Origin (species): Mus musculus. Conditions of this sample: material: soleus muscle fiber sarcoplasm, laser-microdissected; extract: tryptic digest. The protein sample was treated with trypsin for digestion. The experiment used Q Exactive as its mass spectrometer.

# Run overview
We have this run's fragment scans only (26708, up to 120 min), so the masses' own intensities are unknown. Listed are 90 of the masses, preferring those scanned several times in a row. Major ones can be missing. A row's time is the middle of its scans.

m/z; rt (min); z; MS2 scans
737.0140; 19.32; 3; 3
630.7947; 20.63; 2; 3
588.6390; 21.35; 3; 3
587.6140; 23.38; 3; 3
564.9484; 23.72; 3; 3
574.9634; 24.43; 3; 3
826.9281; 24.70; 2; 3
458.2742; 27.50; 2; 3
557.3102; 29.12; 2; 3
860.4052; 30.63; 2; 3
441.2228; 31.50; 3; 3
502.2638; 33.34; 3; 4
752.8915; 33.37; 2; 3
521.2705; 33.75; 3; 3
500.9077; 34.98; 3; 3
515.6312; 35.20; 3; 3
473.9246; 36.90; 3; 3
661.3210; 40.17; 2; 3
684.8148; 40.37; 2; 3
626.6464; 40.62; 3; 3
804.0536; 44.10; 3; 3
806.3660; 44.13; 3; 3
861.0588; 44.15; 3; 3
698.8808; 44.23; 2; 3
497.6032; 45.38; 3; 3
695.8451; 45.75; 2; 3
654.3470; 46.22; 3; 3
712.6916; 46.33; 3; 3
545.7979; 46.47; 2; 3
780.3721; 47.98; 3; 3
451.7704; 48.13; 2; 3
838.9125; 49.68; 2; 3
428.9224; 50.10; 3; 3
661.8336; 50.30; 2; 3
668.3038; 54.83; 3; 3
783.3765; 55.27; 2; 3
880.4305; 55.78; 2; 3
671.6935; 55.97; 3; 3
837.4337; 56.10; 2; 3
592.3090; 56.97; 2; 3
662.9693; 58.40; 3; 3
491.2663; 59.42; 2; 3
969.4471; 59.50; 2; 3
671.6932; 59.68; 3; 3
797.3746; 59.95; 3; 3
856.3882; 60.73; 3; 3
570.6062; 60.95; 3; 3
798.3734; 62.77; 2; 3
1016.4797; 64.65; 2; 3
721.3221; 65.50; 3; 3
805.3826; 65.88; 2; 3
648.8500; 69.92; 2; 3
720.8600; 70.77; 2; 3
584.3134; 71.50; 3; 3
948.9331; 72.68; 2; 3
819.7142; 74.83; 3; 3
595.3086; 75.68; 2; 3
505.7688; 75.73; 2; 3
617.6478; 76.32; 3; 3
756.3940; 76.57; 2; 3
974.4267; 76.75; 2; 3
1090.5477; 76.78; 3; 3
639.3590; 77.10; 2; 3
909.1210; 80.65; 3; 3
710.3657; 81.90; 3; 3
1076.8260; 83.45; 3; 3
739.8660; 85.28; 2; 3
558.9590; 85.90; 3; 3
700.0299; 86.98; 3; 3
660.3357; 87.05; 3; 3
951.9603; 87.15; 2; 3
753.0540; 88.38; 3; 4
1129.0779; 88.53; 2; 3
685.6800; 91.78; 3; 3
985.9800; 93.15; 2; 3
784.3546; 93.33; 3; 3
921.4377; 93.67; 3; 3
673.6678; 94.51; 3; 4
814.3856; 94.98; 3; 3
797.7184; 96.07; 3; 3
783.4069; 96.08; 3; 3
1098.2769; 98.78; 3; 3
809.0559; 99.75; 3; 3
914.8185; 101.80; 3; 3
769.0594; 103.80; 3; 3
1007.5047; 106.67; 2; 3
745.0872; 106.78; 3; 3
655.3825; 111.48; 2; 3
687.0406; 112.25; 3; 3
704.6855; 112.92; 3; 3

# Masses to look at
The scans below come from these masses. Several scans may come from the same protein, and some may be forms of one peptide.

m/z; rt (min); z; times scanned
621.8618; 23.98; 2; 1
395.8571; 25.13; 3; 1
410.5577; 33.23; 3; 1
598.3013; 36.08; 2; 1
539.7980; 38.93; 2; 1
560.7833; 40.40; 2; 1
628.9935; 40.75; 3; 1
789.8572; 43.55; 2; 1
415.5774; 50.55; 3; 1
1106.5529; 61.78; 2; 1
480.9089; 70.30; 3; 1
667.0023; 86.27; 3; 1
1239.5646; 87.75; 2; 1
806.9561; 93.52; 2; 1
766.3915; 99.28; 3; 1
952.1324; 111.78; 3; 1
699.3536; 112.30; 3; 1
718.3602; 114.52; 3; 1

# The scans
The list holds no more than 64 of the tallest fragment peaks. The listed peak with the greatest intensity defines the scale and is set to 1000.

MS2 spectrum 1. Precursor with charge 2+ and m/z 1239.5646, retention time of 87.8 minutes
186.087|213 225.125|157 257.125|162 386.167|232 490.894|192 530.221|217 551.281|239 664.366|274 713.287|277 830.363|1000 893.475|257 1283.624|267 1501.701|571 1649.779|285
Proposed sequence: (cam)-AGAEGSSNVFSMFDQTQIQEFK, possible
Ions assigned:
mz,ion
186.087,b(2)+
257.125,b(3)+
386.167,b(4)+
530.221,b(6)+
551.281,y(4)+
664.366,y(5)+
713.287,b(8)-H2O+
830.363,b(9)+
893.475,y(7)+
1283.624,y(10)+
1501.701,y(12)+

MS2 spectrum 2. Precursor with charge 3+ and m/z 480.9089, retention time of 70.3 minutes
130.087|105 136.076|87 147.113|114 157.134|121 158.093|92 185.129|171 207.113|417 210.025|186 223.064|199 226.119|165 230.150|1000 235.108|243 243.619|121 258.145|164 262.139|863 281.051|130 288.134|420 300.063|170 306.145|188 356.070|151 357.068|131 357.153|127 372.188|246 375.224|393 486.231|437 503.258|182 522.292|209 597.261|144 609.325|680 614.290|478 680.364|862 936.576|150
Proposed sequence: (carb)-TLNNQFASFIDK, probable
Ions assigned:
mz,ion
130.087,y(1)-NH3+
147.113,y(1)+
207.113,int. SF-CO
230.150,a(2)+
235.108,int. SF
258.145,b(2)+
262.139,y(2)+
288.134,int. FAS-H2O
306.145,int. FAS
357.153,int. NNQ
372.188,b(3)+
375.224,y(3)+
486.231,b(4)+
522.292,y(4)+
597.261,b(5)-NH3+
609.325,y(5)+
614.290,b(5)+
680.364,y(6)+

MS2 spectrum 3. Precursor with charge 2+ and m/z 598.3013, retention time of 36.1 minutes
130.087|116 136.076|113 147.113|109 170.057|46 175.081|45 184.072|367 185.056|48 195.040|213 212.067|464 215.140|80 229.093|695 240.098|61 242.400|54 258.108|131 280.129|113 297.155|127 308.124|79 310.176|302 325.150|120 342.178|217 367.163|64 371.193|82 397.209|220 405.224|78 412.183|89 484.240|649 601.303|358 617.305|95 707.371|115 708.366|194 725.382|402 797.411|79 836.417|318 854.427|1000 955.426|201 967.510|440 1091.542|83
Proposed sequence: NNIEQISSYK, confident
Ions assigned:
mz,ion
130.087,y(1)-NH3+
136.076,Y immonium
147.113,y(1)+
212.067,b(2)-NH3+
229.093,b(2)+
240.098,int. EQ-H2O
258.108,int. EQ
310.176,y(2)+
325.150,b(3)-NH3+
342.178,b(3)+
371.193,int. IEQ
397.209,y(3)+
484.240,y(4)+
707.371,y(6)-H2O+
725.382,y(6)+
836.417,y(7)-H2O+
854.427,y(7)+
967.510,y(8)+

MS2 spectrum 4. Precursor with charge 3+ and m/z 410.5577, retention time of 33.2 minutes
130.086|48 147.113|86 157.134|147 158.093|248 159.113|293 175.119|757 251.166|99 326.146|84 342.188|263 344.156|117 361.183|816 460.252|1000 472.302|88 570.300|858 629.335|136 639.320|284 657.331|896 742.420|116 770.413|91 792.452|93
Proposed sequence: (cam)-RQLDSIVGER, likely
Ions assigned:
mz,ion
158.093,y(1)-NH3+
175.119,y(1)+
342.188,b(2)+
344.156,y(3)-NH3+
361.183,y(3)+
460.252,y(4)+
570.300,b(4)+
629.335,a(5)+
639.320,b(5)-H2O+
657.331,b(5)+
742.420,a(6)+
770.413,b(6)+

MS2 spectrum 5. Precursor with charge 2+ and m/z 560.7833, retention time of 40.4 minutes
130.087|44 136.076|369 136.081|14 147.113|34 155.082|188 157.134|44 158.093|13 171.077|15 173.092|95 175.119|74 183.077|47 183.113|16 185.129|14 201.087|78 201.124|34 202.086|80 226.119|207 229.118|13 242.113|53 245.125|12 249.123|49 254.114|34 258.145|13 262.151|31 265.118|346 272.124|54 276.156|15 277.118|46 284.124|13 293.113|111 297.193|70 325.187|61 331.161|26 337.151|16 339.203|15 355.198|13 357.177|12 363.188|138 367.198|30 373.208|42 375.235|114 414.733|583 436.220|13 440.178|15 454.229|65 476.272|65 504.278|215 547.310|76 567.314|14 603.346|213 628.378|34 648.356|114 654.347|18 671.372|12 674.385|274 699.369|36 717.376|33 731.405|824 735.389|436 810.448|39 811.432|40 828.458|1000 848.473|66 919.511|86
Proposed sequence: YEPGAVELSR, confident
Ions assigned:
mz,ion
136.076,Y immonium
155.082,int. PG
158.093,y(1)-NH3+
175.119,y(1)+
183.113,int. LS-H2O
201.124,int. LS
226.119,int. PGA
229.118,int. VE
245.125,y(2)-NH3+
262.151,y(2)+
265.118,a(2)+
284.124,int. EPG
293.113,b(2)+
325.187,int. PGAV
357.177,int. GAVE
375.235,y(3)+
414.733,y(8)++
454.229,int. PGAVE
504.278,y(4)+
567.314,int. PGAVEL
603.346,y(5)+
674.385,y(6)+
731.405,y(7)+
810.448,y(8)-H2O+
811.432,y(8)-NH3+
828.458,y(8)+

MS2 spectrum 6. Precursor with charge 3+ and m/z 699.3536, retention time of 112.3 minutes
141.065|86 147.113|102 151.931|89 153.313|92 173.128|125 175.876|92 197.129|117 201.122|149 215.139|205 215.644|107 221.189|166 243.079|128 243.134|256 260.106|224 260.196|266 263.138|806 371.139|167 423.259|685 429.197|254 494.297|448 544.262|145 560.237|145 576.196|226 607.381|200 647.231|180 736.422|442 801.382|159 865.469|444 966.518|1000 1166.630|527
Proposed sequence: ADLEMQIESLTEELAYLK, confident
Ions assigned:
mz,ion
147.113,y(1)+
173.128,int. SL-CO
197.129,int. LT-H2O
201.122,int. SL
215.139,int. LT
243.134,int. LE
260.106,int. MQ
260.196,y(2)+
423.259,y(3)+
429.197,b(4)+
494.297,y(4)+
560.237,b(5)+
607.381,y(5)+
736.422,y(6)+
801.382,b(7)+
865.469,y(7)+
966.518,y(8)+
1166.630,y(10)+

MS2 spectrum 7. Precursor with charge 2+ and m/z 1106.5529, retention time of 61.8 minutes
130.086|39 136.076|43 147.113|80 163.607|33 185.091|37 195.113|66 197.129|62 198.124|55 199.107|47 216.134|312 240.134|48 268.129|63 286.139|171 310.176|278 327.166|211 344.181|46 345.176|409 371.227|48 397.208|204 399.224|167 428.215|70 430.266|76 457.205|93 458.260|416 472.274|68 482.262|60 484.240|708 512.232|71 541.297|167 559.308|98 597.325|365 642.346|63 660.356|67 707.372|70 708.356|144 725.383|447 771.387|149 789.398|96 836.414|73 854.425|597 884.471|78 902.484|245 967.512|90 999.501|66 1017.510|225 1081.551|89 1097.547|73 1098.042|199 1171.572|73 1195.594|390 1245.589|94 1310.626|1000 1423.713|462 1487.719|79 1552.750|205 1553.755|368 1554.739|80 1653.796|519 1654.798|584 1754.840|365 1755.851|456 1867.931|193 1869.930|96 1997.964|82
Against scan 3, this peptide measures about 1016.50 Da heavier. The peaks in common include scan 3's y(1)+, y(2)+, y(3)+, y(4)+, y(6)+, y(7)+ and y(8)+. Shifted by that mass: that scan's b(2)+ to 1245.589 (b(11)+ here).
Proposed sequence: SKELTTEIDNNIEQISSYK, confident
Ions assigned:
mz,ion
130.086,y(1)-NH3+
136.076,Y immonium
147.113,y(1)+
198.124,b(2)-H2O+
199.107,b(2)-NH3+
216.134,b(2)+
310.176,y(2)+
327.166,b(3)-H2O+
344.181,int. ELT
345.176,b(3)+
371.227,int. KEL
397.208,y(3)+
430.266,a(4)+
457.205,int. IDNN
458.260,b(4)+
472.274,int. KELT
484.240,y(4)+
541.297,b(5)-H2O+
559.308,b(5)+
597.325,y(5)+
642.346,b(6)-H2O+
660.356,b(6)+
707.372,y(6)-H2O+
708.356,y(6)-NH3+
725.383,y(6)+
771.387,b(7)-H2O+
789.398,b(7)+
836.414,y(7)-H2O+
854.425,y(7)+
884.471,b(8)-H2O+
902.484,b(8)+
967.512,y(8)+
999.501,b(9)-H2O+
1017.510,b(9)+
1081.551,y(9)+
1097.547,precursor-H2O++
1098.042,precursor-NH3++
1195.594,y(10)+
1245.589,b(11)+
1310.626,y(11)+
1423.713,y(12)+
1487.719,b(13)+
1552.750,y(13)+
1553.755,y(13)+ isotope
1653.796,y(14)+
1654.798,y(14)+ isotope
1754.840,y(15)+
1755.851,y(15)+ isotope
1867.931,y(16)+

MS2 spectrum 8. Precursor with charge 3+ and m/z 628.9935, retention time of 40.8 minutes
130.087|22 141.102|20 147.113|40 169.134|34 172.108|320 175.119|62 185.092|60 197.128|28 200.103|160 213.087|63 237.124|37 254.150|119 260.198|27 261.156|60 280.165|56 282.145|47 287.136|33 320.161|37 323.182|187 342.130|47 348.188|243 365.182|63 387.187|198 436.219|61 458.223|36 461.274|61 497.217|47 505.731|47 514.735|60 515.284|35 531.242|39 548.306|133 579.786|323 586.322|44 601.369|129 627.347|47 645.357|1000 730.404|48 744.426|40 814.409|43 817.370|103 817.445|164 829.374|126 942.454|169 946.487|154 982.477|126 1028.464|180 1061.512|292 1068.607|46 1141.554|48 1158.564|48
Proposed sequence: (cam)-AASGTKEDPNLVPSISNK, likely
Ions assigned:
mz,ion
130.087,y(1)-NH3+
147.113,y(1)+
169.134,int. VP-CO
172.108,a(2)+
185.092,int. PS
197.128,int. VP
200.103,b(2)+
213.087,int. DP
261.156,y(2)+
287.136,b(3)+
323.182,y(6)++
342.130,int. EDP
348.188,y(3)+
461.274,y(4)+
505.731,b(10)-H2O++
514.735,b(10)++
548.306,y(5)+
627.347,y(6)-H2O+
645.357,y(6)+
744.426,y(7)+
817.370,b(8)+
1028.464,b(10)+
1068.607,y(10)+
1141.554,b(11)+

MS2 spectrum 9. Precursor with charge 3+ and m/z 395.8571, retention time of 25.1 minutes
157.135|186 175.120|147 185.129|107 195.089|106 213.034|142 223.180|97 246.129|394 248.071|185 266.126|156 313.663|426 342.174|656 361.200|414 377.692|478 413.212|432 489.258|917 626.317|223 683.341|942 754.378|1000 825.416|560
Proposed sequence: SC(cam)LAAGHQWR, confident
Ions assigned:
mz,ion
157.135,int. LA-CO
175.120,y(1)+
185.129,int. LA
195.089,int. GH
248.071,b(2)+
266.126,int. HQ
313.663,y(4)++
342.174,y(5)++
361.200,y(2)+
377.692,y(6)++
413.212,y(7)++
489.258,y(3)+
626.317,y(4)+
683.341,y(5)+
754.378,y(6)+
825.416,y(7)+

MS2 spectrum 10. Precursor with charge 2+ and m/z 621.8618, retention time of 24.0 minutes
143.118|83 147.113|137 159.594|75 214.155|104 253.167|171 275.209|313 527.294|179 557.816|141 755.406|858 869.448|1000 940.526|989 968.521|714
Proposed sequence: (cam)-LRAEIDNVKK, possible; LRAE(cam)IDNVKK, unlikely
Ions assigned under the best match:
mz,ion
143.118,a(1)+
147.113,y(1)+
275.209,y(2)+
527.294,b(4)+
755.406,b(6)+
869.448,b(7)+
940.526,a(8)+
968.521,b(8)+

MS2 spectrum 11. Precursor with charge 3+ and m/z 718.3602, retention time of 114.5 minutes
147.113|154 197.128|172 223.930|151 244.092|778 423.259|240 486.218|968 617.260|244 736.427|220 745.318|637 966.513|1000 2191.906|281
Proposed sequence: (cam)-ADLEMQIESLTEELAYLK, possible
Ions assigned:
mz,ion
147.113,y(1)+
244.092,b(2)+
423.259,y(3)+
486.218,b(4)+
617.260,b(5)+
736.427,y(6)+
745.318,b(6)+
966.513,y(8)+

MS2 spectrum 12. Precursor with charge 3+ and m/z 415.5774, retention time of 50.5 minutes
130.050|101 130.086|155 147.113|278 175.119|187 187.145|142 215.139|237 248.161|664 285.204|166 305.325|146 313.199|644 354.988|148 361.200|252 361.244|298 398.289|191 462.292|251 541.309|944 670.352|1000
Proposed sequence: (cam)-RVLDELTLTK, likely
Ions assigned:
mz,ion
130.086,y(1)-NH3+
147.113,y(1)+
187.145,int. LT-CO
215.139,int. LT
248.161,y(2)+
285.204,a(2)+
313.199,b(2)+
361.244,y(3)+
398.289,a(3)+
462.292,y(4)+
541.309,b(4)+
670.352,b(5)+

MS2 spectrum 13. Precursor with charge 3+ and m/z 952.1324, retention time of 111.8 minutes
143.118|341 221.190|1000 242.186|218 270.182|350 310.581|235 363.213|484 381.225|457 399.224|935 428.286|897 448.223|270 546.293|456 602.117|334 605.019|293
Proposed sequence: (cam)-IVEFLQSFDEITAM(ox)TGDGVNDAPALK, possible
Ions assigned:
mz,ion
143.118,a(1)+
242.186,a(2)+
270.182,b(2)+
399.224,b(3)+
428.286,y(4)+
546.293,b(4)+

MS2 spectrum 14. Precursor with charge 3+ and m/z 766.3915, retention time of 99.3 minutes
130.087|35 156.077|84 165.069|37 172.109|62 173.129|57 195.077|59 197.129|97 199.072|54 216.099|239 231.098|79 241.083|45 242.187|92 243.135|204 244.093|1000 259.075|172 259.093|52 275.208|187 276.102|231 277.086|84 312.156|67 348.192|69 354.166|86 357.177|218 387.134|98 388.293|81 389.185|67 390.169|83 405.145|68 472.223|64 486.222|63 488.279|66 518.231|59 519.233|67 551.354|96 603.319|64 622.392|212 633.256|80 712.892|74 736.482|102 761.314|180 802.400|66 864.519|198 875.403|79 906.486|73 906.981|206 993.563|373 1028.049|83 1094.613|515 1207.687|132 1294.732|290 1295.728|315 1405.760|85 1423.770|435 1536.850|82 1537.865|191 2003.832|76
Proposed sequence: (cam)-ADLEM(ox)QIESLTEELAYLKK, likely
Ions assigned:
mz,ion
130.087,y(1)-NH3+
216.099,a(2)+
231.098,int. TE
241.083,int. EE-H2O
242.187,int. LK
243.135,int. LE
244.093,b(2)+
259.075,int. EM(ox)-H2O
259.093,int. EE
275.208,y(2)+
276.102,int. M(ox)Q
277.086,int. EM(ox)
348.192,int. LAY
357.177,b(3)+
387.134,int. EM(ox)Q-H2O
388.293,y(3)+
389.185,int. M(ox)QI
390.169,int. LEM(ox)
405.145,int. EM(ox)Q
486.222,b(4)+
488.279,y(8)-H2O++
518.231,int. LEM(ox)Q
551.354,y(4)+
622.392,y(5)+
633.256,b(5)+
761.314,b(6)+
864.519,y(7)+
906.486,y(15)++
993.563,y(8)+
1094.613,y(9)+
1207.687,y(10)+
1294.732,y(11)+
1295.728,y(11)+ isotope
1405.760,y(12)-H2O+
1423.770,y(12)+
1536.850,y(13)+

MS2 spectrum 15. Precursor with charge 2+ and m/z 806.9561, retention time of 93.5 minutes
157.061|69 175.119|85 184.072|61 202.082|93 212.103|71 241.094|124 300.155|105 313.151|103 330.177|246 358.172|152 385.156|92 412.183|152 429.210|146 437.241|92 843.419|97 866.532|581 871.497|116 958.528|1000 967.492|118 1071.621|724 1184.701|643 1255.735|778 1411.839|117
Proposed sequence: (cam)-GSGVALLSNVEQLLR, possible
Ions assigned:
mz,ion
175.119,y(1)+
184.072,b(2)-H2O+
202.082,b(2)+
241.094,b(3)-H2O+
330.177,a(4)+
358.172,b(4)+
429.210,b(5)+
871.497,y(7)+
958.528,y(8)+
1071.621,y(9)+
1184.701,y(10)+
1255.735,y(11)+
1411.839,y(13)+

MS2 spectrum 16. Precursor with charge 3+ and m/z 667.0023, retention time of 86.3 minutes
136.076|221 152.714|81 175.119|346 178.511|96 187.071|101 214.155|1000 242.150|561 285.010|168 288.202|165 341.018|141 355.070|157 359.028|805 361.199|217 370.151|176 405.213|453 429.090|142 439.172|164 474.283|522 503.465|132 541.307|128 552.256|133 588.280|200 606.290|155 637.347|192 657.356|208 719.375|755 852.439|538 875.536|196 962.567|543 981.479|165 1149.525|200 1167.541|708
Proposed sequence: (cam)-ALYSNILGEENTYLWR, likely
Ions assigned:
mz,ion
136.076,Y immonium
175.119,y(1)+
187.071,int. GE
214.155,a(2)+
242.150,b(2)+
361.199,y(2)+
405.213,b(3)+
474.283,y(3)+
588.280,b(5)-H2O+
606.290,b(5)+
637.347,y(4)+
719.375,b(6)+
852.439,y(6)+
981.479,y(7)+
1149.525,y(9)-H2O+
1167.541,y(9)+

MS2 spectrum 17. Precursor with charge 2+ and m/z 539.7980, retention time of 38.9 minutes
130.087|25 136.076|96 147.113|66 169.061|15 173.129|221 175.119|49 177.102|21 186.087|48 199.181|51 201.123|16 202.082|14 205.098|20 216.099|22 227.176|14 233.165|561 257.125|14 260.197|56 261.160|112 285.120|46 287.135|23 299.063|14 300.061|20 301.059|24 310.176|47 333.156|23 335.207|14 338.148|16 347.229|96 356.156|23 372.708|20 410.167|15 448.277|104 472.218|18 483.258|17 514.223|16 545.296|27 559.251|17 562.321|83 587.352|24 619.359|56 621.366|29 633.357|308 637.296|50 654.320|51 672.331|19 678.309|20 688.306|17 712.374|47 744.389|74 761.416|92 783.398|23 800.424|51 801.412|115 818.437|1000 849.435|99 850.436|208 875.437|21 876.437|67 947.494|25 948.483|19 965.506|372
Proposed sequence: IFGQANTSLK, confident
Ions assigned:
mz,ion
130.087,y(1)-NH3+
147.113,y(1)+
173.129,int. SL-CO
177.102,int. FG-CO
186.087,int. GQ
201.123,int. SL
205.098,int. FG
216.099,int. NT
233.165,a(2)+
257.125,int. GQA
260.197,y(2)+
261.160,b(2)+
287.135,int. ANT
333.156,int. FGQ
347.229,y(3)+
448.277,y(4)+
483.258,y(9)++
545.296,y(5)-NH3+
562.321,y(5)+
633.357,y(6)+
744.389,y(7)-NH3+
761.416,y(7)+
800.424,y(8)-H2O+
801.412,y(8)-NH3+
818.437,y(8)+
947.494,y(9)-H2O+
948.483,y(9)-NH3+
965.506,y(9)+

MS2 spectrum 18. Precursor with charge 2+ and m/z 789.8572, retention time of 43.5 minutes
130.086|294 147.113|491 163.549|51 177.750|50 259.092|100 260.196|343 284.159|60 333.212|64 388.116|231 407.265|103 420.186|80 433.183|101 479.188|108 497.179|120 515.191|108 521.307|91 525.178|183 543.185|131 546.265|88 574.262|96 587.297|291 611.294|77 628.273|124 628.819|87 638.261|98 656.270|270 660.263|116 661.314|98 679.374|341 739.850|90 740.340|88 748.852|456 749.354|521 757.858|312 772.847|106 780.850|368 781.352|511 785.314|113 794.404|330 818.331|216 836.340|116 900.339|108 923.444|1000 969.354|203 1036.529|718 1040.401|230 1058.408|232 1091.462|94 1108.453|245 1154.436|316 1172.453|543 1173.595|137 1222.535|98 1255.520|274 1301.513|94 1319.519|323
Proposed sequence: EEM(ox)HLEDSANFIK, confident
Ions assigned:
mz,ion
130.086,y(1)-NH3+
147.113,y(1)+
259.092,b(2)+
260.196,y(2)+
388.116,b(3)-H2O+
407.265,y(3)+
420.186,int. SANF
479.188,b(4)-CH4SO+
515.191,a(4)+
521.307,y(4)+
525.178,b(4)-H2O+
543.185,b(4)+
587.297,y(10)++
628.273,a(5)+
638.261,b(5)-H2O+
656.270,b(5)+
660.263,b(11)++
679.374,y(6)+
757.858,precursor-CH4SO++
780.850,precursor-H2O++
781.352,precursor-NH3++
785.314,b(6)+
794.404,y(7)+
836.340,b(7)-CH4SO+
900.339,b(7)+
923.444,y(8)+
969.354,b(8)-H2O+
1036.529,y(9)+
1040.401,b(9)-H2O+
1058.408,b(9)+
1108.453,b(10)-CH4SO+
1154.436,b(10)-H2O+
1172.453,b(10)+
1173.595,y(10)+
1255.520,b(11)-CH4SO+
1301.513,b(11)-H2O+
1319.519,b(11)+

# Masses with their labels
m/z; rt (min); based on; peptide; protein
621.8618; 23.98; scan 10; (cam)-LRAEIDNVKK (only a guess); KRT5 of Homo sapiens (or a close relative), a contaminant, if the peptide is right
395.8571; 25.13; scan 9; SC(cam)LAAGHQWR; Fitm1
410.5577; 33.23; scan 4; (cam)-RQLDSIVGER (uncertain); KRT5 of Homo sapiens (or a close relative), a contaminant, if the peptide is right
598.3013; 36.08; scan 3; NNIEQISSYK; KRT10 of Homo sapiens (or a close relative), a contaminant
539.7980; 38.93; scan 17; IFGQANTSLK; Acsl1
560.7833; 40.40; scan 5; YEPGAVELSR; Tmem38a
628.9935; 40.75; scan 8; (cam)-AASGTKEDPNLVPSISNK (uncertain); Cox5b, if the peptide is right
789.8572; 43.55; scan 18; EEM(ox)HLEDSANFIK; Atp2a2
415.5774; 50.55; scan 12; (cam)-RVLDELTLTK (uncertain); KRT10 of Homo sapiens (or a close relative), a contaminant, if the peptide is right
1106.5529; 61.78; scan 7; SKELTTEIDNNIEQISSYK; KRT10 of Homo sapiens (or a close relative), a contaminant
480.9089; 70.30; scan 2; (carb)-TLNNQFASFIDK; -
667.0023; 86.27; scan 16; (cam)-ALYSNILGEENTYLWR (uncertain); Slc25a3, if the peptide is right
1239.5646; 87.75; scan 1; (cam)-AGAEGSSNVFSMFDQTQIQEFK (only a guess); Myl11, if the peptide is right
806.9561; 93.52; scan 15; (cam)-GSGVALLSNVEQLLR (only a guess); Tmem38a, if the peptide is right
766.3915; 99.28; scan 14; (cam)-ADLEM(ox)QIESLTEELAYLKK (uncertain); KRT10 of Homo sapiens (or a close relative), a contaminant, if the peptide is right
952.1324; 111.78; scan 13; (cam)-IVEFLQSFDEITAM(ox)TGDGVNDAPALK (only a guess); Atp2a2, if the peptide is right
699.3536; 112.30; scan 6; ADLEMQIESLTEELAYLK; KRT10 of Homo sapiens (or a close relative), a contaminant
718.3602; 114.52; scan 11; (cam)-ADLEMQIESLTEELAYLK (only a guess); KRT10 of Homo sapiens (or a close relative), a contaminant, if the peptide is right

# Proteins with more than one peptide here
- Scans 3, 6 and 7: 3 peptides of Keratin, type I cytoskeletal 10 (KRT10, P13645, Homo sapiens), a common contaminant. These scans cover residues 267-284 and 344-362 of its 584 residues. Scans 11, 12 and 14 may belong here too.